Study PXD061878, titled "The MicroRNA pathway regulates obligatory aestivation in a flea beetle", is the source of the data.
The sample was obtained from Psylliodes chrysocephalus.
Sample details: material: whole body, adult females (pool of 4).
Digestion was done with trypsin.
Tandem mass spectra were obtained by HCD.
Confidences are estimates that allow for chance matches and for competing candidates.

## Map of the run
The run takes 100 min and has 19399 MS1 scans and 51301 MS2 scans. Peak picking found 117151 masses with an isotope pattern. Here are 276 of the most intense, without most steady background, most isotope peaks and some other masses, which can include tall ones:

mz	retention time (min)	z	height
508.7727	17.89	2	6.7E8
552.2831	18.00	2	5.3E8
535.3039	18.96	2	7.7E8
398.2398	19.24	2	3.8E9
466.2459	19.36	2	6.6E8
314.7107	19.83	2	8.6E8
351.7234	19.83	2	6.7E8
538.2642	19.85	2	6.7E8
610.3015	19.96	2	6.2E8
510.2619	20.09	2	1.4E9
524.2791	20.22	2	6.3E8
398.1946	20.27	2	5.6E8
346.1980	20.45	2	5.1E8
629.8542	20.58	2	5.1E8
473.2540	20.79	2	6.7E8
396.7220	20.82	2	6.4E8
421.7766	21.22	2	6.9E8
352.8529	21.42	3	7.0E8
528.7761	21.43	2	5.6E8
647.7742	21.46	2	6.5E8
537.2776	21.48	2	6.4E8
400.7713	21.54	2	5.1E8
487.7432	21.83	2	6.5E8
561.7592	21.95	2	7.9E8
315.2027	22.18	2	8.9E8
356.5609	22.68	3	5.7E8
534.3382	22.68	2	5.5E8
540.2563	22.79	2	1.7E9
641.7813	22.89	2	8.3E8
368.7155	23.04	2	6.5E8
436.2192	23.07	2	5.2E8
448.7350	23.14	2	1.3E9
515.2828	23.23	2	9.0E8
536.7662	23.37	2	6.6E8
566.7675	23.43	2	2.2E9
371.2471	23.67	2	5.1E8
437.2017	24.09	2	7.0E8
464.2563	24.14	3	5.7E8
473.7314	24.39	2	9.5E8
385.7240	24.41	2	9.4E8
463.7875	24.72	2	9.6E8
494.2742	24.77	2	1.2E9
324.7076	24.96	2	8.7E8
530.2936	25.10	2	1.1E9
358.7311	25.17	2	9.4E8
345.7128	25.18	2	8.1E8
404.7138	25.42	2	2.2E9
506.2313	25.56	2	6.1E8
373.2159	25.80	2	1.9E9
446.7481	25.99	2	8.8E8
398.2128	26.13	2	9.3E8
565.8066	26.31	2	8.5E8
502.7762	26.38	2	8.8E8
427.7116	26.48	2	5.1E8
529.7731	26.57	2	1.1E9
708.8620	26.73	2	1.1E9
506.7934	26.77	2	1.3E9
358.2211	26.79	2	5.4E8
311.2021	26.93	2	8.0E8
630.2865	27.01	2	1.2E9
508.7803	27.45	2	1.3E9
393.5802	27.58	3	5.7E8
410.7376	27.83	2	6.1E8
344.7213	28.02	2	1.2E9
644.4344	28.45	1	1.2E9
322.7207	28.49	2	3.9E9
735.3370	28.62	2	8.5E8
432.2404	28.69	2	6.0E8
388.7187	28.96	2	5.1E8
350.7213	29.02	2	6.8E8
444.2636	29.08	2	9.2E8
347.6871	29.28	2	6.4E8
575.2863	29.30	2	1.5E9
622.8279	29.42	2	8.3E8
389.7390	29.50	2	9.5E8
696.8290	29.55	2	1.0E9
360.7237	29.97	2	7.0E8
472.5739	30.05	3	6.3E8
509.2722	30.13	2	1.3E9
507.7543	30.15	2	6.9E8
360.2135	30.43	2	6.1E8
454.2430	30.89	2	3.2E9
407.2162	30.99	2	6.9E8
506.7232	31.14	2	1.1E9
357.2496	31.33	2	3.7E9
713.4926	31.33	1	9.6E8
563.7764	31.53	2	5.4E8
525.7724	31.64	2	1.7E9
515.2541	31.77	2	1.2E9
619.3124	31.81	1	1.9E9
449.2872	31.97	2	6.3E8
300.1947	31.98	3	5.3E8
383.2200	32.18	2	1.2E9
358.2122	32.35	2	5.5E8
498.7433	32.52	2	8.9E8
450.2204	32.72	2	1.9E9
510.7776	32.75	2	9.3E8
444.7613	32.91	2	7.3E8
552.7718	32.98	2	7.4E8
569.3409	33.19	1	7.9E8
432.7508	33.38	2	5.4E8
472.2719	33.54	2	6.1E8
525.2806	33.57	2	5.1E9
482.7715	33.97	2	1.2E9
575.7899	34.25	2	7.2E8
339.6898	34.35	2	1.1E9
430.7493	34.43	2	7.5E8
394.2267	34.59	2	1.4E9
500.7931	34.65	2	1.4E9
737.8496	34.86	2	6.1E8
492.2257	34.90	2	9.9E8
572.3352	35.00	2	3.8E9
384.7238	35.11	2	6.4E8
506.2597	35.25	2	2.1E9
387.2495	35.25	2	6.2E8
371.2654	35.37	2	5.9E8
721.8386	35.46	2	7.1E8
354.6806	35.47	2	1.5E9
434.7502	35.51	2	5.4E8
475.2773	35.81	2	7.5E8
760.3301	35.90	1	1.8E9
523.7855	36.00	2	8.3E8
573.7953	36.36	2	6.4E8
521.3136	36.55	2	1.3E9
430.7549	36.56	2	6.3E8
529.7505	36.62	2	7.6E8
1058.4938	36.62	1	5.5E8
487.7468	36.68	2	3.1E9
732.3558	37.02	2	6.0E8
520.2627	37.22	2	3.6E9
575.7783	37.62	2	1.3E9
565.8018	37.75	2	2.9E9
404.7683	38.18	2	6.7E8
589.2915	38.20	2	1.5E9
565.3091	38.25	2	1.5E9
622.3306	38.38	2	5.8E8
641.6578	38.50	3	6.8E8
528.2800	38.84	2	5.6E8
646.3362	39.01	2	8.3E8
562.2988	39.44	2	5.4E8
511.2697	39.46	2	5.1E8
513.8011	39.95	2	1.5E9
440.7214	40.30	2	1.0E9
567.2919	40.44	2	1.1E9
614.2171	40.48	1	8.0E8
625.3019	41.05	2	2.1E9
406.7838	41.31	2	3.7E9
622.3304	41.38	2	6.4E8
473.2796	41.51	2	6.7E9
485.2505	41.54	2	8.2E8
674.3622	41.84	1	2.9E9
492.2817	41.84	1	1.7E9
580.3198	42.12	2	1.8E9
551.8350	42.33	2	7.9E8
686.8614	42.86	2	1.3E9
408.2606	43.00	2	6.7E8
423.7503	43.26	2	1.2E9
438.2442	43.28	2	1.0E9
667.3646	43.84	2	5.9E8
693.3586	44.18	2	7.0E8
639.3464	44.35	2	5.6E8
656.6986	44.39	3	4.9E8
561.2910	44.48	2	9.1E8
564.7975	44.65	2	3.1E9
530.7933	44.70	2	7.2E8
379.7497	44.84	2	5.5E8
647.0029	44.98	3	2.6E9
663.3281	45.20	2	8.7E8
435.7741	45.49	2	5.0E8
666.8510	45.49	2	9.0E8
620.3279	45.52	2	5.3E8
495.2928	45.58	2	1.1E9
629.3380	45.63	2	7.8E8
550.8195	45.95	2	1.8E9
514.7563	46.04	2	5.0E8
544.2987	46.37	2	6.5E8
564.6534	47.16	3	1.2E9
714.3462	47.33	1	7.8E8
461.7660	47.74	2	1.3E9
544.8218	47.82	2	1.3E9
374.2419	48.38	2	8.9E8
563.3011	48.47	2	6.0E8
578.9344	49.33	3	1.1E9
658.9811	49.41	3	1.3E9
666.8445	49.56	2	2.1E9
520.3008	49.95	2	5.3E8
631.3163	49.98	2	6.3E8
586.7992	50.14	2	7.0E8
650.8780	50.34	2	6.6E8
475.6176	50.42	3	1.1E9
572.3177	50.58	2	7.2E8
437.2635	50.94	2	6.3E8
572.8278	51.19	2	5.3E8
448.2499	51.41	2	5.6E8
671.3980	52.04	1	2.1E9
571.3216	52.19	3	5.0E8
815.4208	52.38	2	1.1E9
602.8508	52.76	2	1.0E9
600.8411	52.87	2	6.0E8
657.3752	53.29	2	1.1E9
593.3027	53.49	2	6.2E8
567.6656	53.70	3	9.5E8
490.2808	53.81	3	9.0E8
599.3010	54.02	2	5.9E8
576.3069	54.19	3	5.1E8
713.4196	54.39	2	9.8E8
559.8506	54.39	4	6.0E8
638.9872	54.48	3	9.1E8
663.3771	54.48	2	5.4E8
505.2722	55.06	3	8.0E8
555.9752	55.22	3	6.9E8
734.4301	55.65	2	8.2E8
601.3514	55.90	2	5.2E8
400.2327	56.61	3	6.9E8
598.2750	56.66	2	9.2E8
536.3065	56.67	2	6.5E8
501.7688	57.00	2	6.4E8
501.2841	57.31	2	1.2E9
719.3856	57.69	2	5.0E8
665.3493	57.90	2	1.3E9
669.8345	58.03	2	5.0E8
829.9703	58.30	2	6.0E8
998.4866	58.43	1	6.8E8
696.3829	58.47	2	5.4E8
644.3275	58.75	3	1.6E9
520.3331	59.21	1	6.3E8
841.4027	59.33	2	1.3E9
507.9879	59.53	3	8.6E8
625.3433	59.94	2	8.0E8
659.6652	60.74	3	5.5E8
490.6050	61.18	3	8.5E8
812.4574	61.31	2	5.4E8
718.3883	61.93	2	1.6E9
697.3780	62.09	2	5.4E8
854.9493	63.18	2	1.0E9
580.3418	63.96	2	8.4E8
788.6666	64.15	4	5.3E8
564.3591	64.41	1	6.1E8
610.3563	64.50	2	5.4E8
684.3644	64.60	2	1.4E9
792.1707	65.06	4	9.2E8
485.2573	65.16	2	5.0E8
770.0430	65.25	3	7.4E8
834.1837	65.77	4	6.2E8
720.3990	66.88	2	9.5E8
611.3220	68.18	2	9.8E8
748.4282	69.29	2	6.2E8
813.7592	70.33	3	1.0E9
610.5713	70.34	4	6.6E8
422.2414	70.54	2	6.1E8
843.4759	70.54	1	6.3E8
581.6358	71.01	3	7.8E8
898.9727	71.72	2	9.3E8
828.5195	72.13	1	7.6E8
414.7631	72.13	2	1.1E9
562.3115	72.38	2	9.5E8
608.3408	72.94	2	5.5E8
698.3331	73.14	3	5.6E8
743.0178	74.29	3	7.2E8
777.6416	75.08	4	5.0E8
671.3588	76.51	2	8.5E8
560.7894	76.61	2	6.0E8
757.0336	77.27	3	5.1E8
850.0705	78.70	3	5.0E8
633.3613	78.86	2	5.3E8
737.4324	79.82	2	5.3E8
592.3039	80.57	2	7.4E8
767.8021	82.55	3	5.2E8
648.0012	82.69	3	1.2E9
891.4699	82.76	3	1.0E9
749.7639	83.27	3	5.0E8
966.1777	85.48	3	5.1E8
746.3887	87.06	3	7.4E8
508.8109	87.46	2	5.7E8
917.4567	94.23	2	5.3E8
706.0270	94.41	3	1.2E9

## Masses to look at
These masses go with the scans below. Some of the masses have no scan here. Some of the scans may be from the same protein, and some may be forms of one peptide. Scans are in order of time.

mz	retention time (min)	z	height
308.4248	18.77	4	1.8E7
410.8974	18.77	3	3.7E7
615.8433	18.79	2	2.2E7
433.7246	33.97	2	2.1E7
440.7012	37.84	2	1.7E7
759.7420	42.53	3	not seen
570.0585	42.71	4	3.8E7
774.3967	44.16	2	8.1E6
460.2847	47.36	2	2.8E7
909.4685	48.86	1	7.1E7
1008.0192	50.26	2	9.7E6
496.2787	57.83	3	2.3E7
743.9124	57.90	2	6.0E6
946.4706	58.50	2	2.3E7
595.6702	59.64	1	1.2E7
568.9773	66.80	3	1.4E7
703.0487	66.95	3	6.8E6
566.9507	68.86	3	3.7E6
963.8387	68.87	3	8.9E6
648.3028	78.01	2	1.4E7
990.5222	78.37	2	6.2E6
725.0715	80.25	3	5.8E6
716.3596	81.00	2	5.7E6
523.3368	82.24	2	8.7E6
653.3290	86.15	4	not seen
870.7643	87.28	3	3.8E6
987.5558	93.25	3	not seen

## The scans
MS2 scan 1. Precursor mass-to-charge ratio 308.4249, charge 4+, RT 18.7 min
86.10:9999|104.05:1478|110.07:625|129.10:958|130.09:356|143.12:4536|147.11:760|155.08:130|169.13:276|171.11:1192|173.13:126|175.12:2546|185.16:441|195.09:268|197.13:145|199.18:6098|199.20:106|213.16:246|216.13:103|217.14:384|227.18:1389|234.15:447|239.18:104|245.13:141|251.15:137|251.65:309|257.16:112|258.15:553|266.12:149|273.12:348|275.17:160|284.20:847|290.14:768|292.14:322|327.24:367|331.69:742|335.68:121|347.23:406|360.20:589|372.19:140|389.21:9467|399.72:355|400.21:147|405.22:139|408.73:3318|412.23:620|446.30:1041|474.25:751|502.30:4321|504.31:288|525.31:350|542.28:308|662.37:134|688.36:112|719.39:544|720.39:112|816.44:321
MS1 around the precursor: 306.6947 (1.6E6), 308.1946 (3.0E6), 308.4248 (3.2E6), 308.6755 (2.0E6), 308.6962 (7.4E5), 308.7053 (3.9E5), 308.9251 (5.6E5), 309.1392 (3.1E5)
Leading candidate: IGIMPGHIHQK, confident
Peak annotations:
m/z 86.10: imm. L/I
m/z 104.05: imm. M
m/z 110.07: imm. H
m/z 129.10: y1-H2O
m/z 130.09: y1-NH3
m/z 143.12: a2
m/z 147.11: y1
m/z 155.08: internal-PG
m/z 171.11: b2
m/z 195.09: internal-GH
m/z 217.14: internal-IM-CO
m/z 245.13: internal-IM
m/z 251.15: internal-HI
m/z 257.16: y2-H2O
m/z 258.15: y2-NH3
m/z 266.12: internal-HQ
m/z 275.17: y2
m/z 284.20: b3
m/z 292.14: internal-PGH
m/z 331.69: y5(2+)
m/z 360.20: y6(2+)
m/z 400.21: y7-NH3(2+)
m/z 405.22: internal-PGHI
m/z 408.73: y7(2+)
m/z 412.23: y3
m/z 474.25: y8(2+)
m/z 525.31: y4
m/z 542.28: internal-PGHIH
m/z 662.37: y5
m/z 688.36: b7-H2O
m/z 719.39: y6
m/z 816.44: y7

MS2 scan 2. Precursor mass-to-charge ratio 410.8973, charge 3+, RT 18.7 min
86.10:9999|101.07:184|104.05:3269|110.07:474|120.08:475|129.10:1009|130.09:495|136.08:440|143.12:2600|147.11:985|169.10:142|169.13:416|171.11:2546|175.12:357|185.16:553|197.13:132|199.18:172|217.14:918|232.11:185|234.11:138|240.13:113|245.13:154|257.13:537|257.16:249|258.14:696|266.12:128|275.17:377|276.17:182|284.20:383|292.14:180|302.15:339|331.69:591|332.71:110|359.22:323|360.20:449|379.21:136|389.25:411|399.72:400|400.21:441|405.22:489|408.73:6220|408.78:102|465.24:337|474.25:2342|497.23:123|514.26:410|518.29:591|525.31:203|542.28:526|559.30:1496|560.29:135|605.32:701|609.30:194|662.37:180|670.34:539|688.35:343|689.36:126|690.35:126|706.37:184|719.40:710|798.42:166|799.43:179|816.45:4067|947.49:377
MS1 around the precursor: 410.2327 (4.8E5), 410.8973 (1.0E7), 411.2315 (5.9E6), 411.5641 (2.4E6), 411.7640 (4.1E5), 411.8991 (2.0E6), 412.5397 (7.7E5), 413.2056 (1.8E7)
The same neutral mass as scan 1, at another charge and at about the same time. Recurring here: scan 1's y4, y5, y5(2+), y6, y6(2+), y7, y7(2+) and y8(2+).
Leading candidate: IGIMPGHIHQK, confident
Peak annotations:
m/z 86.10: imm. L/I
m/z 101.07: imm. Q
m/z 104.05: imm. M
m/z 110.07: imm. H
m/z 129.10: y1-H2O
m/z 130.09: y1-NH3
m/z 143.12: a2
m/z 147.11: y1
m/z 171.11: b2
m/z 217.14: internal-IM-CO
m/z 245.13: internal-IM
m/z 257.16: y2-H2O
m/z 258.14: y2-NH3
m/z 266.12: internal-HQ
m/z 275.17: y2
m/z 284.20: b3
m/z 292.14: internal-PGH
m/z 302.15: internal-GIM
m/z 331.69: y5(2+)
m/z 360.20: y6(2+)
m/z 379.21: internal-IHQ
m/z 400.21: y7-NH3(2+)
m/z 405.22: prec-NH3(3+)
m/z 408.73: y7(2+)
m/z 474.25: y8(2+)
m/z 525.31: y4
m/z 542.28: internal-PGHIH
m/z 559.30: y10(2+)
m/z 662.37: y5
m/z 670.34: internal-PGHIHQ
m/z 706.37: b7
m/z 719.40: y6
m/z 799.43: y7-NH3
m/z 816.45: y7
m/z 947.49: y8

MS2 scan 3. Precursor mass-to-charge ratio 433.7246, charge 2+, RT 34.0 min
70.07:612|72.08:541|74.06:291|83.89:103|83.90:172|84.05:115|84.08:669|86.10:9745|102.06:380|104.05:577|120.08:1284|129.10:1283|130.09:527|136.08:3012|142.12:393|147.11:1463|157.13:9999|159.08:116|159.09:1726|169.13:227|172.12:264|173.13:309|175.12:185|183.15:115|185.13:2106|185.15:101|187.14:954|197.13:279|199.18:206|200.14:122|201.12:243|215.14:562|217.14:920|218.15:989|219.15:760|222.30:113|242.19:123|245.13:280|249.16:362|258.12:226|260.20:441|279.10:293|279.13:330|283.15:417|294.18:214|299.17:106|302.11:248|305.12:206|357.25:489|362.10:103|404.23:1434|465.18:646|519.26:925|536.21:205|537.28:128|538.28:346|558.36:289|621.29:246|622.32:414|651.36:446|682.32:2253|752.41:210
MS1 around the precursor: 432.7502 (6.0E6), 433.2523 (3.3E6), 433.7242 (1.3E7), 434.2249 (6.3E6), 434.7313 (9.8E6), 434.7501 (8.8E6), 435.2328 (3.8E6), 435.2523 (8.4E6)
Leading candidate: ALYDWAK, confident
Peak annotations:
m/z 84.08: imm. K-NH3
m/z 86.10: imm. L/I
m/z 129.10: y1-H2O
m/z 130.09: y1-NH3
m/z 136.08: imm. Y
m/z 147.11: y1
m/z 157.13: a2
m/z 159.09: imm. W
m/z 185.13: b2
m/z 200.14: y2-H2O
m/z 201.12: y2-NH3
m/z 218.15: y2
m/z 258.12: internal-WA
m/z 279.10: internal-YD
m/z 302.11: internal-DW
m/z 404.23: y3
m/z 465.18: internal-YDW
m/z 519.26: y4
m/z 536.21: internal-YDWA
m/z 682.32: y5

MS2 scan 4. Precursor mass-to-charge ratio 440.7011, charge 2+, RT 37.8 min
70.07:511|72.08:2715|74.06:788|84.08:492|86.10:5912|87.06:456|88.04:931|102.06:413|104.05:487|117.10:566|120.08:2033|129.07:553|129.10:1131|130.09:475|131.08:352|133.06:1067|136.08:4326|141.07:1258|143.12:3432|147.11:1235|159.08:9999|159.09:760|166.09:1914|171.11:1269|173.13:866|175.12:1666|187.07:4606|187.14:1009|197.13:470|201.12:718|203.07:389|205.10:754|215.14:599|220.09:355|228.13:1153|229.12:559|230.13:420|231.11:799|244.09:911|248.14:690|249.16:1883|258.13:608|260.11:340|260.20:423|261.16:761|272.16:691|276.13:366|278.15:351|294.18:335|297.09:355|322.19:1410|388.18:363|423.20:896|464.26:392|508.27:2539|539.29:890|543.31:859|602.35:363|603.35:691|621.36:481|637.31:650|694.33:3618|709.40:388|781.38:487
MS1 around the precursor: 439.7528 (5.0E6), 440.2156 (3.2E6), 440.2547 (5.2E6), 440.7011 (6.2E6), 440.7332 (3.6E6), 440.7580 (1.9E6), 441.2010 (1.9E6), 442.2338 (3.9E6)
Leading candidate: DAGEWFR, confident
Peak annotations:
m/z 88.04: a1
m/z 102.06: imm. E
m/z 120.08: imm. F
m/z 159.08: a2
m/z 159.09: imm. W
m/z 175.12: y1
m/z 187.07: b2
m/z 244.09: b3
m/z 322.19: y2
m/z 508.27: y3
m/z 637.31: y4
m/z 694.33: y5

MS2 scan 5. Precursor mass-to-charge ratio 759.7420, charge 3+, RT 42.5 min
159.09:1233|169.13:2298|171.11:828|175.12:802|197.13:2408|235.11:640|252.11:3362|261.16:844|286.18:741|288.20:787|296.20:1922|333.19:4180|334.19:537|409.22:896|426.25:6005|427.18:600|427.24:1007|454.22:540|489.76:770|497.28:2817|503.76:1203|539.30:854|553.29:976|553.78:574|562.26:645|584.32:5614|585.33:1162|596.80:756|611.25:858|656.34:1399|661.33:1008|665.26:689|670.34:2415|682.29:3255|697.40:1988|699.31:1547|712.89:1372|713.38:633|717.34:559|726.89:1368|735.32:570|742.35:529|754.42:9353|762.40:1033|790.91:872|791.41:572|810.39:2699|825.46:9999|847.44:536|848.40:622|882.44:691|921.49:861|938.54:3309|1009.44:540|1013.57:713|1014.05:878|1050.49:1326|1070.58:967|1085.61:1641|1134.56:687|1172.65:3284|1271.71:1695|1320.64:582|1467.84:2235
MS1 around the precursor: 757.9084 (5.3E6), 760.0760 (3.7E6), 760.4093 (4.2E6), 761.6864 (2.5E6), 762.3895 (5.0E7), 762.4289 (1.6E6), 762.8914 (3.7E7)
Leading candidate: HNSGTNAKPVVSFIAGLSAPPGR, confident
Peak annotations:
m/z 169.13: internal-PV-CO
m/z 171.11: internal-GL
m/z 175.12: y1
m/z 197.13: internal-PV
m/z 235.11: internal-SF
m/z 252.11: b2
m/z 286.18: internal-VVS
m/z 296.20: internal-PVV
m/z 409.22: y4-NH3
m/z 426.25: y4
m/z 454.22: b9(2+)
m/z 497.28: y5
m/z 503.76: b10(2+)
m/z 553.29: b11(2+)
m/z 584.32: y6
m/z 596.80: b12(2+)
m/z 611.25: b6
m/z 661.33: b13-H2O(2+)
m/z 670.34: b13(2+)
m/z 682.29: b7
m/z 697.40: y7
m/z 726.89: b14(2+)
m/z 754.42: y8
m/z 762.40: b15(2+)
m/z 790.91: b16(2+)
m/z 810.39: b8
m/z 825.46: y9
m/z 938.54: y10
m/z 1070.58: y22(2+)
m/z 1085.61: y11
m/z 1172.65: y12
m/z 1271.71: y13
m/z 1467.84: y15

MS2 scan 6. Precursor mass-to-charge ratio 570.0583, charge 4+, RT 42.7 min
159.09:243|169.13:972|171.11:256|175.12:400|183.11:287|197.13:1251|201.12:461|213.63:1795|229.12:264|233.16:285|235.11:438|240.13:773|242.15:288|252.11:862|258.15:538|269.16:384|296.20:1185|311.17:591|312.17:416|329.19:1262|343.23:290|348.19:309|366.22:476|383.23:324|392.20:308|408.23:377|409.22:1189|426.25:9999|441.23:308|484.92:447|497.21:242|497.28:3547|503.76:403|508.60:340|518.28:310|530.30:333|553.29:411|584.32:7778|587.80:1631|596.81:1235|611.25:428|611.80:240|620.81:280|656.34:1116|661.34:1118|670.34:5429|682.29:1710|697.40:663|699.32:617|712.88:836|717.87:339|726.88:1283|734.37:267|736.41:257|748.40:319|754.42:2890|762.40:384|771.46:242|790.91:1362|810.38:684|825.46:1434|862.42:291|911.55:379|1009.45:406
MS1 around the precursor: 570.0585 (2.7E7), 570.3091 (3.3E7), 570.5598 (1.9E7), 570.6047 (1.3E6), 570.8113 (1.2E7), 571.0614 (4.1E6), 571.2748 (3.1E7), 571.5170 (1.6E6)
The same neutral mass as scan 5, at another charge and at about the same time. The peaks in common include scan 5's b16(2+), y1, y4, y5, y6, y7, y8 and y9.
Leading candidate: HNSGTNAKPVVSFIAGLSAPPGR, confident
Peak annotations:
m/z 169.13: internal-PV-CO
m/z 171.11: internal-GL
m/z 175.12: y1
m/z 183.11: internal-LS-H2O
m/z 197.13: internal-PV
m/z 201.12: internal-LS
m/z 213.63: y4(2+)
m/z 235.11: internal-SF
m/z 240.13: internal-GLS-H2O
m/z 242.15: internal-IAG
m/z 252.11: b2
m/z 258.15: internal-GLS
m/z 296.20: internal-PVV
m/z 312.17: y3-NH3
m/z 329.19: y3
m/z 348.19: internal-SFI
m/z 383.23: internal-PVVS
m/z 408.23: y4-H2O
m/z 409.22: y4-NH3
m/z 426.25: y4
m/z 484.92: b14(3+)
m/z 497.21: b5
m/z 497.28: y5
m/z 503.76: b10(2+)
m/z 508.60: b15(3+)
m/z 530.30: internal-PVVSF
m/z 553.29: b11(2+)
m/z 584.32: y6
m/z 587.80: b12-H2O(2+)
m/z 596.81: b12(2+)
m/z 611.25: b6
m/z 661.34: b13-H2O(2+)
m/z 670.34: b13(2+)
m/z 682.29: b7
m/z 697.40: y7
m/z 717.87: b14-H2O(2+)
m/z 726.88: b14(2+)
m/z 736.41: y8-H2O
m/z 754.42: y8
m/z 762.40: b15(2+)
m/z 790.91: b16(2+)
m/z 810.38: b8
m/z 825.46: y9

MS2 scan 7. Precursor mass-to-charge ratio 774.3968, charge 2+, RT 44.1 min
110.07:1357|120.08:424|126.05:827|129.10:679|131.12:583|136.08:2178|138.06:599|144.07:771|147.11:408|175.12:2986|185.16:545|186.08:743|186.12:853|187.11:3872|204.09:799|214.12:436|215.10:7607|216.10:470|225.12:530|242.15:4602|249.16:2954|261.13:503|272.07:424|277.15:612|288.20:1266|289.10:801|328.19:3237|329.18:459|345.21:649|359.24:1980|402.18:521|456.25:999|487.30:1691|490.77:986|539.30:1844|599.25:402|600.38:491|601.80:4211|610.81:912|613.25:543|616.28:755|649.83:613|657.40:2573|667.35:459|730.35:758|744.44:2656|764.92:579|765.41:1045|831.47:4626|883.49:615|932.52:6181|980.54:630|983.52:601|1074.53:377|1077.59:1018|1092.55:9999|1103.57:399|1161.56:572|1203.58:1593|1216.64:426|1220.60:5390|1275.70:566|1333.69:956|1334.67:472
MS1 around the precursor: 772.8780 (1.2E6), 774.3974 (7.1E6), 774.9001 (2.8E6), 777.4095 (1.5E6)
Leading candidate: DVIQC(cam)TSSGLQAIR, confident
Peak annotations:
m/z 175.12: y1
m/z 187.11: a2
m/z 215.10: b2
m/z 242.15: internal-IQ
m/z 288.20: y2
m/z 289.10: internal-QC(cam)
m/z 328.19: b3
m/z 359.24: y3
m/z 402.18: internal-IQC(cam)
m/z 456.25: b4
m/z 487.30: y4
m/z 599.25: b5-NH3
m/z 600.38: y5
m/z 601.80: y11-H2O(2+)
m/z 610.81: y11(2+)
m/z 616.28: b5
m/z 657.40: y6
m/z 667.35: y12(2+)
m/z 744.44: y7
m/z 831.47: y8
m/z 932.52: y9
m/z 1074.53: y10-H2O
m/z 1092.55: y10
m/z 1203.58: y11-NH3
m/z 1220.60: y11
m/z 1333.69: y12

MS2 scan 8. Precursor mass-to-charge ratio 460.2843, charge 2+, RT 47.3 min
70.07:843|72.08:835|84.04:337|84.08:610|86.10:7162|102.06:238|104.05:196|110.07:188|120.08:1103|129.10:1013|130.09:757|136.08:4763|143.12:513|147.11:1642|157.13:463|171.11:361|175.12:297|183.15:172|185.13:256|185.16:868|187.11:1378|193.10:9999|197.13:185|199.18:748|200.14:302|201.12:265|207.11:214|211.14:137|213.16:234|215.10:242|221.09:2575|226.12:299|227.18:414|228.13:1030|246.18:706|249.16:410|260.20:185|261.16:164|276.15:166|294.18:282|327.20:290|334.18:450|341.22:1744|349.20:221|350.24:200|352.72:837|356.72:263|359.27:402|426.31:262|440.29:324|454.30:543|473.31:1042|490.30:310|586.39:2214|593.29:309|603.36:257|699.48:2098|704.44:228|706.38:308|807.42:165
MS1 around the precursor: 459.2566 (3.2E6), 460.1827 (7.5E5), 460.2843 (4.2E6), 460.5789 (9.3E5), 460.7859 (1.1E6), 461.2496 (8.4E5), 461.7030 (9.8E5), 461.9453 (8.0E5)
Leading candidate: GYLLNLVK, probable
Peak annotations:
m/z 72.08: imm. V
m/z 84.08: imm. K-NH3
m/z 86.10: imm. L/I
m/z 129.10: y1-H2O
m/z 130.09: y1-NH3
m/z 136.08: imm. Y
m/z 147.11: y1
m/z 185.16: internal-LV-CO
m/z 193.10: a2
m/z 199.18: internal-LL-CO
m/z 200.14: internal-LN-CO
m/z 213.16: internal-LV
m/z 221.09: b2
m/z 227.18: internal-LL
m/z 228.13: internal-LN
m/z 246.18: y2
m/z 327.20: internal-NLV
m/z 334.18: b3
m/z 341.22: internal-LLN
m/z 350.24: y6(2+)
m/z 359.27: y3
m/z 440.29: internal-LNLV
m/z 454.30: internal-LLNL
m/z 473.31: y4
m/z 586.39: y5
m/z 699.48: y6

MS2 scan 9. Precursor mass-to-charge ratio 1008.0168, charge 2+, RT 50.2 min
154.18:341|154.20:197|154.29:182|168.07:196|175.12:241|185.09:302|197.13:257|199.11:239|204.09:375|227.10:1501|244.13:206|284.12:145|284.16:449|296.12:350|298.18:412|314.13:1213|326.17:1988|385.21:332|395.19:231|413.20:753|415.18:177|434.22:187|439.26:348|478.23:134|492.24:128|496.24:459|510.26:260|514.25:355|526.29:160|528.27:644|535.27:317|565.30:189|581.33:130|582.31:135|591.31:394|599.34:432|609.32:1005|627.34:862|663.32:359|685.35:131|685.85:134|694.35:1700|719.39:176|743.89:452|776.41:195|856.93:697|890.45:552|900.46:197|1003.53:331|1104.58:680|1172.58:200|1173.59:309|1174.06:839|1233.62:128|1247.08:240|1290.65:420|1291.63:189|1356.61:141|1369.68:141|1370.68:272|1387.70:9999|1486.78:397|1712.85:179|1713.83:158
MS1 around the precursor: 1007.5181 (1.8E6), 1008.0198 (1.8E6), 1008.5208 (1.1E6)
Leading candidate: LTSPEVPGETINLQTC(cam)VR via the M+1 peak, confident
Peak annotations:
m/z 175.12: y1
m/z 185.09: internal-SP
m/z 197.13: b2-H2O
m/z 199.11: internal-PE-CO
m/z 227.10: internal-PE
m/z 284.12: internal-PGE
m/z 284.16: b3-H2O
m/z 296.12: internal-SPE-H2O
m/z 314.13: internal-SPE
m/z 326.17: internal-PEV
m/z 413.20: internal-SPEV
m/z 415.18: internal-TSPE
m/z 434.22: y3
m/z 510.26: b5-H2O
m/z 528.27: b5
m/z 535.27: y4
m/z 599.34: a6
m/z 609.32: b6-H2O
m/z 627.34: b6
m/z 663.32: y5
m/z 685.35: y12-H2O(2+)
m/z 685.85: y12-H2O(2+)+i
m/z 694.35: y12(2+)
m/z 743.89: y13(2+)
m/z 776.41: y6
m/z 856.93: y15(2+)
m/z 890.45: y7
m/z 900.46: y16(2+)
m/z 1003.53: y8
m/z 1104.58: y9
m/z 1233.62: y10
m/z 1290.65: y11
m/z 1369.68: y12-H2O
m/z 1370.68: y12-NH3
m/z 1387.70: y12
m/z 1486.78: y13
m/z 1712.85: y15

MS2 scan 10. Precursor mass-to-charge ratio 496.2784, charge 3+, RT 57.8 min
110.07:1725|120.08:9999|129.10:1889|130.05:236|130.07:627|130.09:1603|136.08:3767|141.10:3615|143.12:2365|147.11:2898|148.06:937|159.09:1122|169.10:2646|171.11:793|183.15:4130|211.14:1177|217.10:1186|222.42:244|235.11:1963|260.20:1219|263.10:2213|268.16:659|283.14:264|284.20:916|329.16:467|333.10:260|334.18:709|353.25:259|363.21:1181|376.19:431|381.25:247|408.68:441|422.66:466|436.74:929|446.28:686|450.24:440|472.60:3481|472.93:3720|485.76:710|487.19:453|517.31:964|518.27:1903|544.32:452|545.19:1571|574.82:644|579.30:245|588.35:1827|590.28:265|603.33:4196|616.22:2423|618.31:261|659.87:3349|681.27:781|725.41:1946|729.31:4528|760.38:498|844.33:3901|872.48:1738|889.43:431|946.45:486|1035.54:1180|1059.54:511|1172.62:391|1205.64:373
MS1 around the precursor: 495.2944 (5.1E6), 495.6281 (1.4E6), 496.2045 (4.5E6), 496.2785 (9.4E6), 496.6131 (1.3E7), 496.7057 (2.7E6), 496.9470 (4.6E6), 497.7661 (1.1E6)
Leading candidate: APLGLYFHAAWLK, confident
Peak annotations:
m/z 110.07: imm. H
m/z 120.08: imm. F
m/z 129.10: y1-H2O
m/z 130.09: y1-NH3
m/z 136.08: imm. Y
m/z 141.10: a2
m/z 143.12: internal-LG-CO
m/z 147.11: y1
m/z 159.09: imm. W
m/z 169.10: b2
m/z 171.11: internal-LG
m/z 183.15: internal-PL-CO
m/z 211.14: internal-PL
m/z 260.20: y2
m/z 268.16: internal-PLG
m/z 284.20: internal-LGL
m/z 329.16: internal-AAW
m/z 334.18: internal-GLY
m/z 363.21: y6(2+)
m/z 381.25: internal-PLGL
m/z 436.74: y7(2+)
m/z 446.28: y3
m/z 450.24: b8(2+)
m/z 472.60: y12(3+)
m/z 472.93: y12(3+)+i
m/z 485.76: b9(2+)
m/z 517.31: y4
m/z 518.27: y8(2+)
m/z 544.32: internal-PLGLY
m/z 574.82: y9(2+)
m/z 588.35: y5
m/z 603.33: y10(2+)
m/z 659.87: y11(2+)
m/z 725.41: y6
m/z 872.48: y7
m/z 1035.54: y8
m/z 1205.64: y10

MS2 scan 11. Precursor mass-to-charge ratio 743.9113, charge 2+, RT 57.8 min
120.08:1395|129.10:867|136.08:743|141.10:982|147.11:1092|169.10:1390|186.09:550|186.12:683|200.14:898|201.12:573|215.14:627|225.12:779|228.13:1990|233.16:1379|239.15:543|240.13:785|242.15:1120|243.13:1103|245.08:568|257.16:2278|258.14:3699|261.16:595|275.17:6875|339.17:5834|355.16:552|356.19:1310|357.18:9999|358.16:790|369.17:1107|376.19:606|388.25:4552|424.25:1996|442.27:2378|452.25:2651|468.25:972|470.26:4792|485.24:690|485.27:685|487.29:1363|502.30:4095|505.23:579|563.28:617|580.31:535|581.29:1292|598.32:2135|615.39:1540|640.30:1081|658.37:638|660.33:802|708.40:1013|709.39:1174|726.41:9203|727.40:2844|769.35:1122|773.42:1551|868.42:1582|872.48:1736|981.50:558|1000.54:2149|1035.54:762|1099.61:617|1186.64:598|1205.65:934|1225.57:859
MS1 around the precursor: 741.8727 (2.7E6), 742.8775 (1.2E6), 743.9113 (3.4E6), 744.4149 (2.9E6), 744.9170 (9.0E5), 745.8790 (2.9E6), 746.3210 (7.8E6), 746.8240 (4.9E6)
Same neutral mass as scan 10, in a different charge state and at about the same time. The peaks in common include scan 10's b2, y1, y7, y8 and y10.
Leading candidate: APLGLYFHAAWLK, probable
Peak annotations:
m/z 120.08: imm. F
m/z 129.10: y1-H2O
m/z 136.08: imm. Y
m/z 141.10: a2
m/z 147.11: y1
m/z 169.10: b2
m/z 708.40: y12(2+)
m/z 872.48: y7
m/z 1035.54: y8
m/z 1205.65: y10
Probable second peptide in the scan: FLDEIVEGYSTGR/2 at m/z 743.37, with b2 261.16, b3 376.19, b4 505.23, y6 640.30, y7 769.35, y8 868.42, y9 981.50, y11 1225.57

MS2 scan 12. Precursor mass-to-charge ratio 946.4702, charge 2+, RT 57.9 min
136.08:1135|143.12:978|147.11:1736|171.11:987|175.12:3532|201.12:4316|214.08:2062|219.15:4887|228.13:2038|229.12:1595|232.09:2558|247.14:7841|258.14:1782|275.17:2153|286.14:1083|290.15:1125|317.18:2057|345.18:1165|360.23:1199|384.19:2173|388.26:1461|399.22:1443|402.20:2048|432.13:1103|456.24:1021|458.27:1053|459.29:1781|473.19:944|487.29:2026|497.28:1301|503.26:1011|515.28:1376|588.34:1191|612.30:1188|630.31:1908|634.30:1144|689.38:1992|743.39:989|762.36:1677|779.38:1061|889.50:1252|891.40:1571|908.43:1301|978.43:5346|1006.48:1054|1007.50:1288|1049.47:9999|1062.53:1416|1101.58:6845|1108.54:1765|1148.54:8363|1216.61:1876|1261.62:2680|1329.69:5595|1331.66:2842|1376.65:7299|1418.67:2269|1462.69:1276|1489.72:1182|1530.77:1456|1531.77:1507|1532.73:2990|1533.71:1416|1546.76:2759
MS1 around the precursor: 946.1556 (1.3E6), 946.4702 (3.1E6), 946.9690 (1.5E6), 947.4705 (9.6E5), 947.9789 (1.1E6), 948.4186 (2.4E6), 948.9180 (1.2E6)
Leading candidate: VFLNSDDPDSLTEAIQK, confident
Peak annotations:
m/z 147.11: y1
m/z 219.15: a2
m/z 247.14: b2
m/z 258.14: y2-NH3
m/z 275.17: y2
m/z 360.23: b3
m/z 388.26: y3
m/z 459.29: y4
m/z 588.34: y5
m/z 689.38: y6
m/z 889.50: y8
m/z 1101.58: y10
m/z 1216.61: y11
m/z 1418.67: y13

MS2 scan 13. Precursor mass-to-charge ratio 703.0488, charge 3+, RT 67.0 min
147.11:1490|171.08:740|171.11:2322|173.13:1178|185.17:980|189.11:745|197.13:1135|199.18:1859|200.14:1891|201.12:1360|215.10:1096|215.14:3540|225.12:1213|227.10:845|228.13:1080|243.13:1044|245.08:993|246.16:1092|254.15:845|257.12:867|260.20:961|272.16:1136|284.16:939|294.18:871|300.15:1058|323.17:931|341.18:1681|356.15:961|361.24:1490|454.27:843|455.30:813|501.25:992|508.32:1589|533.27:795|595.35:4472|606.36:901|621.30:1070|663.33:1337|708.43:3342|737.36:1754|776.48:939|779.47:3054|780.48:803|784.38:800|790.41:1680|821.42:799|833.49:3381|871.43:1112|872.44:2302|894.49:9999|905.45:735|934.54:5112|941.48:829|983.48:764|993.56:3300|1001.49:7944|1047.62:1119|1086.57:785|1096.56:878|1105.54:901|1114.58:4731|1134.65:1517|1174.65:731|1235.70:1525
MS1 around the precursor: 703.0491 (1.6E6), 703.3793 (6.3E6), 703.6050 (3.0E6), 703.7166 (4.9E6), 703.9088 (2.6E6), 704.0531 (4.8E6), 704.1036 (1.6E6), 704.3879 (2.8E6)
Leading candidate: KVNLNTSDELVDAISFTLK, confident
Peak annotations:
m/z 147.11: y1
m/z 173.13: internal-IS-CO
m/z 197.13: internal-TL-H2O
m/z 200.14: internal-NL-CO
m/z 201.12: internal-IS
m/z 215.10: internal-VD
m/z 215.14: internal-TL
m/z 225.12: internal-EL-H2O
m/z 228.13: internal-NL
m/z 243.13: internal-EL
m/z 245.08: internal-DE
m/z 260.20: y2
m/z 300.15: internal-DAI
m/z 361.24: y3
m/z 455.30: b4
m/z 501.25: b9(2+)
m/z 508.32: y4
m/z 595.35: y5
m/z 708.43: y6
m/z 779.47: y7
m/z 872.44: b8
m/z 894.49: y8
m/z 983.48: b9-H2O
m/z 993.56: y9
m/z 1001.49: b9
m/z 1096.56: b10-H2O
m/z 1114.58: b10
m/z 1235.70: y11
Probable second peptide in the scan: AVTSLTGGIAQLFK/2 at m/z 703.41, with b2 171.11, b3 272.16, y2 294.18, y5 606.36, y8 833.49, y9 934.54, y10 1047.62, y11 1134.65

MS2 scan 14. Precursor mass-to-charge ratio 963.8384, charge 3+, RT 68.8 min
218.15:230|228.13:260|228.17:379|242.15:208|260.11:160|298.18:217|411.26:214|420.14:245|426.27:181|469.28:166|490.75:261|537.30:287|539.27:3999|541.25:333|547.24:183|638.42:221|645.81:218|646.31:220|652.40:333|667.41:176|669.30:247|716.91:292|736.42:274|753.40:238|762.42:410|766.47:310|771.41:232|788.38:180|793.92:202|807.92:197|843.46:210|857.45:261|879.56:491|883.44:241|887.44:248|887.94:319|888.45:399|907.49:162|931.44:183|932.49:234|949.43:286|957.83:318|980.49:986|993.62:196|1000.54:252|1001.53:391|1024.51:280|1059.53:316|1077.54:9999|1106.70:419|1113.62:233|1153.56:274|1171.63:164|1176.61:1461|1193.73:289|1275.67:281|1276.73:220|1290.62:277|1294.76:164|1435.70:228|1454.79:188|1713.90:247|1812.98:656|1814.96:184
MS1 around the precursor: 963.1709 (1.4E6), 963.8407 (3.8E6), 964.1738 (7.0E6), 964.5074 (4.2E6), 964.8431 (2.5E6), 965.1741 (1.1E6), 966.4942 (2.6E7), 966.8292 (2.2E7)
Leading candidate: VKPSIIQINLSTC(cam)C(cam)VVPPTLQSFC(cam)K, confident
Peak annotations:
m/z 228.13: internal-IN
m/z 228.17: b2
m/z 242.15: internal-IQ
m/z 260.11: internal-C(cam)V
m/z 298.18: internal-PSI
m/z 420.14: internal-C(cam)C(cam)V
m/z 426.27: internal-KPSI
m/z 469.28: internal-IQIN
m/z 490.75: y8(2+)
m/z 537.30: internal-PPTLQ
m/z 539.27: y9(2+)
m/z 541.25: y4
m/z 638.42: b6
m/z 652.40: internal-PSIIQI
m/z 669.30: y5
m/z 766.47: b7
m/z 807.92: b14(2+)
m/z 857.45: b15(2+)
m/z 879.56: b8
m/z 883.44: y7
m/z 957.83: prec-H2O(3+)
m/z 980.49: y8
m/z 993.62: b9
m/z 1059.53: y9-H2O
m/z 1077.54: y9
m/z 1106.70: b10
m/z 1176.61: y10
m/z 1193.73: b11
m/z 1275.67: y11
m/z 1294.76: b12
m/z 1435.70: y12
m/z 1454.79: b13
m/z 1713.90: b15
m/z 1812.98: b16

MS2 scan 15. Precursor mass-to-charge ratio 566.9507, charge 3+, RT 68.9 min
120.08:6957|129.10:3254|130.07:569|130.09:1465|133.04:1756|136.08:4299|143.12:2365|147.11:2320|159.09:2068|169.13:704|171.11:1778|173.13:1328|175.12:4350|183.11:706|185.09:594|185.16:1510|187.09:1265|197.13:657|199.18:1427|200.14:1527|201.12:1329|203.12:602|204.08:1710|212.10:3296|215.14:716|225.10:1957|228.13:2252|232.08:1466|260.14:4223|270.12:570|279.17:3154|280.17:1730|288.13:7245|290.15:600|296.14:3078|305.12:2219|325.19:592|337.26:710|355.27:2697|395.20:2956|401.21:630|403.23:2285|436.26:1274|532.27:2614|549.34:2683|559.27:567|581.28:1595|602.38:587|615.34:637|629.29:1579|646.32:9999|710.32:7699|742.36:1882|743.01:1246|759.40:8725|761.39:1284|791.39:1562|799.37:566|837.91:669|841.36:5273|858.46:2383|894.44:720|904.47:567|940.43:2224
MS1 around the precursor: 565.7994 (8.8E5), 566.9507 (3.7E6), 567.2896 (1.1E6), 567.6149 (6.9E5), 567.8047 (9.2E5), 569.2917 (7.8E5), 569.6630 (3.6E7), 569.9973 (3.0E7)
Leading candidate: SHAVWEMVLNELDR, probable
Peak annotations:
m/z 143.12: internal-AV-CO
m/z 159.09: imm. W
m/z 171.11: internal-AV
m/z 175.12: y1
m/z 200.14: internal-LN-CO
m/z 225.10: b2
m/z 228.13: internal-LN
m/z 290.15: y2
m/z 296.14: b3
m/z 395.20: b4
m/z 403.23: y3
m/z 532.27: y4
m/z 581.28: b5
m/z 629.29: y5-NH3
m/z 646.32: y5
m/z 710.32: b6
m/z 742.36: y6-NH3
m/z 759.40: y6
m/z 841.36: b7
m/z 858.46: y7
m/z 940.43: b8

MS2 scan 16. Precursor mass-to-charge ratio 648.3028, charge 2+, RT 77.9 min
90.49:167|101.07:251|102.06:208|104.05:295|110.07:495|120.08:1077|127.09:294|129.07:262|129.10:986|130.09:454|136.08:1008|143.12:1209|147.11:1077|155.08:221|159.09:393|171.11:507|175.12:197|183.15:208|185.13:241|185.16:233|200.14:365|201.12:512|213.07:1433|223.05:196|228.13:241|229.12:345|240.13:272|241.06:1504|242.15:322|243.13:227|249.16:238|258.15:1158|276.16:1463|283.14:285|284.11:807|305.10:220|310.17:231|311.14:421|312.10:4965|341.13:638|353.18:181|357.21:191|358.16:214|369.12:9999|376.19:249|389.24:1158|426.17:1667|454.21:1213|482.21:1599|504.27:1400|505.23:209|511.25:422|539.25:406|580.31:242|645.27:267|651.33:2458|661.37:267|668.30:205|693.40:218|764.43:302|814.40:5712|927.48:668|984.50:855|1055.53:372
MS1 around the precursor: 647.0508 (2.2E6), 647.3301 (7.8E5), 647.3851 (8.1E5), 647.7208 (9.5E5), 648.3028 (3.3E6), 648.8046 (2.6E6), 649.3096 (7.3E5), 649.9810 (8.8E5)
Leading candidate: C(pyrocam)PAGLYFDIEK, likely
Peak annotations:
m/z 101.07: internal-AG-CO
m/z 102.06: imm. E
m/z 120.08: imm. F
m/z 129.07: internal-AG
m/z 129.10: y1-H2O
m/z 130.09: y1-NH3
m/z 136.08: imm. Y
m/z 143.12: internal-GL-CO
m/z 147.11: y1
m/z 171.11: internal-GL
m/z 201.12: internal-DI-CO
m/z 213.07: a2
m/z 223.05: b2-H2O
m/z 229.12: internal-DI
m/z 241.06: b2
m/z 242.15: internal-AGL
m/z 243.13: internal-IE
m/z 258.15: y2-H2O
m/z 276.16: y2
m/z 283.14: internal-YF-CO
m/z 284.11: a3
m/z 311.14: internal-YF
m/z 312.10: b3
m/z 341.13: a4
m/z 358.16: internal-DIE
m/z 369.12: b4
m/z 376.19: internal-FDI
m/z 389.24: y3
m/z 426.17: internal-YFD
m/z 454.21: a5
m/z 482.21: b5
m/z 504.27: y4
m/z 505.23: internal-FDIE
m/z 539.25: internal-LYFD
m/z 645.27: b6
m/z 651.33: y5
m/z 814.40: y6
m/z 927.48: y7
m/z 984.50: y8
m/z 1055.53: y9

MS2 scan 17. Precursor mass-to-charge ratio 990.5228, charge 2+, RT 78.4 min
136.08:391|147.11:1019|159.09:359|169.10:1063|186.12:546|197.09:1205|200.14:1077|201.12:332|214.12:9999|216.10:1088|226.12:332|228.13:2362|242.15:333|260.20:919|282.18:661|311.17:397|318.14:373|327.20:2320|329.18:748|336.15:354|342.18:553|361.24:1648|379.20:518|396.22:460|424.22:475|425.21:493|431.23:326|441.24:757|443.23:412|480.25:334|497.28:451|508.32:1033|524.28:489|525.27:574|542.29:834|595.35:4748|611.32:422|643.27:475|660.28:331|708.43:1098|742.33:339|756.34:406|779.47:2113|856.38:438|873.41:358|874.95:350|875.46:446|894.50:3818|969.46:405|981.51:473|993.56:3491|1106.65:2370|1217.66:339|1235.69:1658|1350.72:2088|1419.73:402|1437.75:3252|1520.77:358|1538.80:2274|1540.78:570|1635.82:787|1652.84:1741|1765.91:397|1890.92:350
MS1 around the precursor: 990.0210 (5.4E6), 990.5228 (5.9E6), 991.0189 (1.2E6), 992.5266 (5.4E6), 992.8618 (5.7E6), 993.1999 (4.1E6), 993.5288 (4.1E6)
Leading candidate: VNLNTSDELVDAISFTLK via the M+1 peak, confident
Peak annotations:
m/z 147.11: y1
m/z 186.12: a2
m/z 197.09: b2-NH3
m/z 200.14: internal-NL-CO
m/z 201.12: internal-IS
m/z 214.12: b2
m/z 216.10: internal-NT
m/z 228.13: internal-NL
m/z 260.20: y2
m/z 311.17: internal-LNT-H2O
m/z 318.14: internal-SFT-H2O
m/z 327.20: b3
m/z 329.18: internal-LNT
m/z 336.15: internal-SFT
m/z 342.18: internal-NLN
m/z 361.24: y3
m/z 424.22: b4-NH3
m/z 441.24: b4
m/z 443.23: internal-NLNT
m/z 508.32: y4
m/z 524.28: b5-H2O
m/z 525.27: b5-NH3
m/z 542.29: b5
m/z 595.35: y5
m/z 611.32: b6-H2O
m/z 708.43: y6
m/z 779.47: y7
m/z 874.95: y16-NH3(2+)
m/z 875.46: y16-NH3(2+)+i
m/z 894.50: y8
m/z 969.46: b9-NH3
m/z 981.51: prec-NH3(2+)
m/z 993.56: y9
m/z 1106.65: y10
m/z 1235.69: y11
m/z 1350.72: y12
m/z 1419.73: y13-H2O
m/z 1437.75: y13
m/z 1520.77: y14-H2O
m/z 1538.80: y14
m/z 1635.82: y15-NH3
m/z 1652.84: y15

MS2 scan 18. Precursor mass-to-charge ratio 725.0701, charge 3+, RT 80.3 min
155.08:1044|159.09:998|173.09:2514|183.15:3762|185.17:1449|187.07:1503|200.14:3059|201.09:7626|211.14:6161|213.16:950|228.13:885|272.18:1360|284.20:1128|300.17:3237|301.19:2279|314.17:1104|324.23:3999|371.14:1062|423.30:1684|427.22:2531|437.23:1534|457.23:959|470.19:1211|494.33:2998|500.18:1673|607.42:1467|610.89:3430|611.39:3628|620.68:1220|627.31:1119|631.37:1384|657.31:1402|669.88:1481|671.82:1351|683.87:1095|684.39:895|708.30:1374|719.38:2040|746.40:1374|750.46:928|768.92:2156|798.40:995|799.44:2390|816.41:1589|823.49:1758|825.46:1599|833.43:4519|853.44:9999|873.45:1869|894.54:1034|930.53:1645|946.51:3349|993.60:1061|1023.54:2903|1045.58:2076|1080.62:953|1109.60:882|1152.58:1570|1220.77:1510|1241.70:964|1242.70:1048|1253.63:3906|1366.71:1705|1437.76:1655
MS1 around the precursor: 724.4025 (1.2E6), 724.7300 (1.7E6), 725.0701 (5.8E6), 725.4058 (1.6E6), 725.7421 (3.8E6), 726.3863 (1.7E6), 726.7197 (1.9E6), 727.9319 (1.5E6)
Leading candidate: AEIPLIVAITEGIPVHDMVR, confident
Peak annotations:
m/z 173.09: a2
m/z 201.09: b2
m/z 284.20: internal-IVA
m/z 314.17: b3
m/z 324.23: internal-IPL
m/z 423.30: internal-PLIV
m/z 427.22: y7(2+)
m/z 494.33: internal-PLIVA
m/z 607.42: internal-PLIVAI
m/z 620.68: y17(3+)
m/z 627.31: y11(2+)
m/z 657.31: y5
m/z 683.87: y12(2+)
m/z 719.38: y13(2+)
m/z 768.92: y14(2+)
m/z 825.46: y15(2+)
m/z 853.44: y7
m/z 930.53: y17(2+)
m/z 1023.54: y9
m/z 1152.58: y10
m/z 1253.63: y11
m/z 1366.71: y12
m/z 1437.76: y13

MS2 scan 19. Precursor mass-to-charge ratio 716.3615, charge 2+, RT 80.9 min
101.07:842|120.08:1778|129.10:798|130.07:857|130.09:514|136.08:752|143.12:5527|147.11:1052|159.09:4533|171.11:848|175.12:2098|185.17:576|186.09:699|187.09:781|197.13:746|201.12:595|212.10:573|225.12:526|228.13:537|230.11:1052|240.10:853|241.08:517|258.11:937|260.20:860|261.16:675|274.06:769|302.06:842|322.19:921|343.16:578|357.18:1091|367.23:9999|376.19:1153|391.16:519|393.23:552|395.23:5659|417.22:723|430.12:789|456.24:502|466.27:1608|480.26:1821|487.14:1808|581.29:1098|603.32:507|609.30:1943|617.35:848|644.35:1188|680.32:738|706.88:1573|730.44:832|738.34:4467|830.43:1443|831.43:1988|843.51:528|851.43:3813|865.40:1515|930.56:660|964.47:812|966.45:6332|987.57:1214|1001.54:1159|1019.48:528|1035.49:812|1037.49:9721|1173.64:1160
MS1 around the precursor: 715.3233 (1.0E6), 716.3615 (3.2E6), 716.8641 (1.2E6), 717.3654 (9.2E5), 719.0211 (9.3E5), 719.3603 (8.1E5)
Leading candidate: (pyro)-QIGIADIEESAFR, confident
Peak annotations:
m/z 101.07: imm. Q
m/z 120.08: imm. F
m/z 143.12: internal-IG-CO
m/z 171.11: internal-IG
m/z 175.12: y1
m/z 197.13: a2
m/z 225.12: b2
m/z 322.19: y2
m/z 357.18: internal-GIAD
m/z 367.23: a4
m/z 393.23: y3
m/z 395.23: b4
m/z 466.27: b5
m/z 480.26: y4
m/z 581.29: b6
m/z 609.30: y5
m/z 738.34: y6
m/z 851.43: y7
m/z 966.45: y8
m/z 1019.48: y9-H2O
m/z 1037.49: y9

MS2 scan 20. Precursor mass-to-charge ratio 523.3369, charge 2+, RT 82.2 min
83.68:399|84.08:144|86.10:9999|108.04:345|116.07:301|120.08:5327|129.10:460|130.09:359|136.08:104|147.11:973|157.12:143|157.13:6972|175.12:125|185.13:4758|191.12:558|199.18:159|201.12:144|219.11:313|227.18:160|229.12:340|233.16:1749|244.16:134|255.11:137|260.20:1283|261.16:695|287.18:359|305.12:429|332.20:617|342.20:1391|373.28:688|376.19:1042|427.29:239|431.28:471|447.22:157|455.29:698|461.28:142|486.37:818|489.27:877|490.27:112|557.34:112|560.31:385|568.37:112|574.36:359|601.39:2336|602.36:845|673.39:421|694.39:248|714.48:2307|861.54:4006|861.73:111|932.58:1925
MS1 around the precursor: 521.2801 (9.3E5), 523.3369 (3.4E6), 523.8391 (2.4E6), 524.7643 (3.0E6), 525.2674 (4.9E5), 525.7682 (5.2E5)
Leading candidate: LAFLDLLLK, confident
Peak annotations:
m/z 84.08: imm. K-NH3
m/z 86.10: imm. L/I
m/z 120.08: imm. F
m/z 129.10: y1-H2O
m/z 130.09: y1-NH3
m/z 147.11: y1
m/z 157.13: a2
m/z 185.13: b2
m/z 191.12: internal-AF-CO
m/z 199.18: internal-LL-CO
m/z 201.12: internal-LD-CO
m/z 219.11: internal-AF
m/z 227.18: internal-LL
m/z 229.12: internal-LD
m/z 233.16: internal-FL-CO
m/z 260.20: y2
m/z 261.16: internal-FL
m/z 332.20: b3
m/z 342.20: internal-LDL
m/z 373.28: y3
m/z 376.19: internal-FLD
m/z 431.28: y7(2+)
m/z 447.22: internal-AFLD
m/z 455.29: internal-LDLL
m/z 486.37: y4
m/z 489.27: internal-FLDL
m/z 560.31: b5
m/z 601.39: y5
m/z 673.39: b6
m/z 714.48: y6
m/z 861.54: y7
m/z 932.58: y8

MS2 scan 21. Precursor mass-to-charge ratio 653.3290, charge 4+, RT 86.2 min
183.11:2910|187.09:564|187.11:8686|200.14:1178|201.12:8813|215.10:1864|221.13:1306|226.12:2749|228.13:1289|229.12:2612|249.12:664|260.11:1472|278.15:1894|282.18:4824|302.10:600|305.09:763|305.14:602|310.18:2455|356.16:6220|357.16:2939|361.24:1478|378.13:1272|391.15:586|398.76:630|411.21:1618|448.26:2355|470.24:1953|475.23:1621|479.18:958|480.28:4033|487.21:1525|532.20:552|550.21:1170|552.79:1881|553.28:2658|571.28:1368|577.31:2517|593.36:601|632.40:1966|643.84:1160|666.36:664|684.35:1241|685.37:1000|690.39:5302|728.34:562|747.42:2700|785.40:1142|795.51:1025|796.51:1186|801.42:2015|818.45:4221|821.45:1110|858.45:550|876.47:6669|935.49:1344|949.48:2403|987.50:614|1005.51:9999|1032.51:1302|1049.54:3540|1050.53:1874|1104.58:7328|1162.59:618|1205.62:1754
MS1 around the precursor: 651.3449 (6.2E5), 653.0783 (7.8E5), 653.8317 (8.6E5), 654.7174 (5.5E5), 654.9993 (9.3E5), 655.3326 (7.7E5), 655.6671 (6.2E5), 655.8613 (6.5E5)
Leading candidate: DVPQMITITFDDAINNNNIGLYK via the M+1 peak, probable
Peak annotations:
m/z 187.11: a2
m/z 215.10: b2
m/z 302.10: internal-DDA
m/z 310.18: y2
m/z 357.16: internal-PQM
m/z 378.13: internal-FDD
m/z 470.24: internal-PQMI
m/z 479.18: internal-TFDD
m/z 480.28: y4
m/z 593.36: y5
m/z 690.39: y6-NH3
m/z 785.40: b7
m/z 821.45: y7
m/z 935.49: y8
m/z 1032.51: y9-NH3
m/z 1049.54: y9

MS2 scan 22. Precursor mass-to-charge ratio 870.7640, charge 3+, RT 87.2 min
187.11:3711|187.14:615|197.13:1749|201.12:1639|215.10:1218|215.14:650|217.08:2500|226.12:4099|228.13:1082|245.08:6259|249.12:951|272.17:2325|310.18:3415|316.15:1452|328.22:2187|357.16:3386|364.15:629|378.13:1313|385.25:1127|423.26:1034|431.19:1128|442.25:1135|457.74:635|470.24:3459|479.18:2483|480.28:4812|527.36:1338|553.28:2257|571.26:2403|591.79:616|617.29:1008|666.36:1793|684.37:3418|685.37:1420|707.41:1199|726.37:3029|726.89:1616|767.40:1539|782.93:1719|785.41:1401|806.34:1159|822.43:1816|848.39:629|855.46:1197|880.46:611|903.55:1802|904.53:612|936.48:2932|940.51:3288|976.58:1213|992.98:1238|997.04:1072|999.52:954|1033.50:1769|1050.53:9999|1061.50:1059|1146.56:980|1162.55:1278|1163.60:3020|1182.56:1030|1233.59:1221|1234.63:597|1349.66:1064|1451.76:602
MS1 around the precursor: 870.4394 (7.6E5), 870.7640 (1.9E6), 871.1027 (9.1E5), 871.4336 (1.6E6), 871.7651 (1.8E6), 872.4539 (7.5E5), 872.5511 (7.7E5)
Leading candidate: DVPQMITITFDDAINNN(deam)NIGLYK, probable; alternatively DVPQMITITFDDAINN(deam)NNIGLYK, unlikely
Peak annotations for the leading candidate:
m/z 187.11: a2
m/z 215.10: b2
m/z 310.18: y2
m/z 328.22: internal-ITI
m/z 357.16: internal-PQM
m/z 364.15: internal-TFD
m/z 378.13: internal-FDD
m/z 423.26: y3
m/z 470.24: internal-PQMI
m/z 479.18: internal-TFDD
m/z 480.28: y4
m/z 571.26: b5
m/z 684.37: internal-PQMITI
m/z 707.41: y6
m/z 822.43: y7
m/z 848.39: y15-NH3(2+)
m/z 880.46: b8-H2O
m/z 936.48: y8
m/z 999.52: b9
m/z 1033.50: y9-NH3
m/z 1050.53: y9
m/z 1146.56: y10-NH3
m/z 1163.60: y10
m/z 1234.63: y11
m/z 1349.66: y12

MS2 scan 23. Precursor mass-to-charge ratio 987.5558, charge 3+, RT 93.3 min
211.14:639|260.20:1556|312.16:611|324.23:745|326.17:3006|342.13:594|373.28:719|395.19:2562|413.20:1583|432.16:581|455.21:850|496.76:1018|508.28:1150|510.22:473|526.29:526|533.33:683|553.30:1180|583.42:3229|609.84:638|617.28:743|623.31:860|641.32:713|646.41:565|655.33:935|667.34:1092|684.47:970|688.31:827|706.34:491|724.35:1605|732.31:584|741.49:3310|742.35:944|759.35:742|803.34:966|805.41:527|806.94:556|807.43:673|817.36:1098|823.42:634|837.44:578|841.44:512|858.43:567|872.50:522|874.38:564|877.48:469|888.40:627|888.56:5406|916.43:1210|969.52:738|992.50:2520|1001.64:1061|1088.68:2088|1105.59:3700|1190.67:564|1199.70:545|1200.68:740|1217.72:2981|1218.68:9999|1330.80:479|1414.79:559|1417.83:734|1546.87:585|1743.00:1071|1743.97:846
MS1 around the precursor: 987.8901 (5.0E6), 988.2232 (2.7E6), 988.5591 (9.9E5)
Leading candidate: LLTHSDPLDLLPVESIESIFGTPLILK, confident
Peak annotations:
m/z 211.14: internal-PL
m/z 260.20: y2
m/z 324.23: internal-LLP
m/z 326.17: internal-DPL
m/z 373.28: y3
m/z 413.20: internal-SDPL
m/z 496.76: b9(2+)
m/z 526.29: internal-PVESI
m/z 553.30: b10(2+)
m/z 583.42: y5
m/z 609.84: b11(2+)
m/z 655.33: internal-PVESIE
m/z 667.34: b6
m/z 684.47: y6
m/z 741.49: y7
m/z 806.94: b15-H2O(2+)
m/z 877.48: b8
m/z 888.56: y8
m/z 992.50: b9
m/z 1001.64: y9
m/z 1088.68: y10
m/z 1105.59: b10
m/z 1190.67: a11
m/z 1199.70: y11-H2O
m/z 1217.72: y11
m/z 1218.68: b11
m/z 1330.80: y12
m/z 1414.79: b13
m/z 1417.83: y13
m/z 1546.87: y14
m/z 1743.00: y16

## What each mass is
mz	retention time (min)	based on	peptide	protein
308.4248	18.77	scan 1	IGIMPGHIHQK	Succinate--CoA ligase [ADP/GDP-forming] subunit alpha, mitochondrial (A0A9P0GB49)
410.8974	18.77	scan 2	IGIMPGHIHQK	Succinate--CoA ligase [ADP/GDP-forming] subunit alpha, mitochondrial (A0A9P0GB49)
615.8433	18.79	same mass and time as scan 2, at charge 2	IGIMPGHIHQK	Succinate--CoA ligase [ADP/GDP-forming] subunit alpha, mitochondrial (A0A9P0GB49)
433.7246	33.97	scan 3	ALYDWAK	GCS light chain (A0A9P0D6B0)
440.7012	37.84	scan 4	DAGEWFR	Chitin-binding type-2 domain-containing protein (A0A9P0G6B8)
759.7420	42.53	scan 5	HNSGTNAKPVVSFIAGLSAPPGR	Succinate--CoA ligase [ADP/GDP-forming] subunit alpha, mitochondrial (A0A9P0GB49)
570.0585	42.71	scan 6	HNSGTNAKPVVSFIAGLSAPPGR	Succinate--CoA ligase [ADP/GDP-forming] subunit alpha, mitochondrial (A0A9P0GB49)
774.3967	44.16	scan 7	DVIQC(cam)TSSGLQAIR	Chitin-binding type-2 domain-containing protein (A0A9P0G6B8)
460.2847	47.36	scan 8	GYLLNLVK	GCS light chain (A0A9P0D6B0)
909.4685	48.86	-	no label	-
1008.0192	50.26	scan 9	LTSPEVPGETINLQTC(cam)VR via the M+1 peak	Chitin-binding type-2 domain-containing protein (A0A9P0G6B8)
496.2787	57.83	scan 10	APLGLYFHAAWLK	Chitin-binding type-2 domain-containing protein (A0A9P0G6B8)
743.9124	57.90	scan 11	APLGLYFHAAWLK	Chitin-binding type-2 domain-containing protein (A0A9P0G6B8)
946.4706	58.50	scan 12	VFLNSDDPDSLTEAIQK	GCS light chain (A0A9P0D6B0)
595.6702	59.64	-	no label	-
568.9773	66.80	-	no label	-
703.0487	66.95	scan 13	KVNLNTSDELVDAISFTLK	GCS light chain (A0A9P0D6B0)
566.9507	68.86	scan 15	SHAVWEMVLNELDR	Chitin-binding type-2 domain-containing protein (A0A9P0G6B8)
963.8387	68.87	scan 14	VKPSIIQINLSTC(cam)C(cam)VVPPTLQSFC(cam)K	GCS light chain (A0A9P0D6B0)
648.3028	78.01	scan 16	C(pyrocam)PAGLYFDIEK (uncertain)	Chitin-binding type-2 domain-containing protein (A0A9P0G6B8), if the peptide is right
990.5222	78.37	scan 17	VNLNTSDELVDAISFTLK via the M+1 peak	GCS light chain (A0A9P0D6B0)
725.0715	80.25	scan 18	AEIPLIVAITEGIPVHDMVR	a variant or close relative of Succinate--CoA ligase [ADP/GDP-forming] subunit alpha, mitochondrial (A0A9P0GB49)
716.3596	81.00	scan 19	(pyro)-QIGIADIEESAFR	GCS light chain (A0A9P0D6B0)
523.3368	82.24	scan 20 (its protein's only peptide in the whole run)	LAFLDLLLK	Cytochrome P450 (A0A9P0GD14) (rests on one peptide)
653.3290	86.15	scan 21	DVPQMITITFDDAINNNNIGLYK via the M+1 peak	Chitin-binding type-2 domain-containing protein (A0A9P0G6B8)
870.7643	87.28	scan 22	DVPQMITITFDDAINNN(deam)NIGLYK (site uncertain)	Chitin-binding type-2 domain-containing protein (A0A9P0G6B8)
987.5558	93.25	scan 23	LLTHSDPLDLLPVESIESIFGTPLILK	GCS light chain (A0A9P0D6B0)

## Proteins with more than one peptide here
- Scans 1, 2, 5, 6 and 18: 3 peptides of Succinate--CoA ligase [ADP/GDP-forming] subunit alpha, mitochondrial (PSYICH_LOCUS4634, A0A9P0GB49) or of its close relatives.
- Scans 3, 8, 12, 13, 14, 17, 19 and 23: 8 peptides of GCS light chain (PSYICH_LOCUS11870, A0A9P0D6B0). These scans cover residues 32-50, 91-107, 156-200, 206-232 and 251-258 of its 259 residues.
- Scans 4, 7, 9, 10, 11, 15, 21 and 22: 6 peptides of Chitin-binding type-2 domain-containing protein (PSYICH_LOCUS423, A0A9P0G6B8). These scans cover residues 44-50, 61-74, 190-212, 360-373, 418-430 and 500-517 of its 534 residues. Scan 16 may belong here too.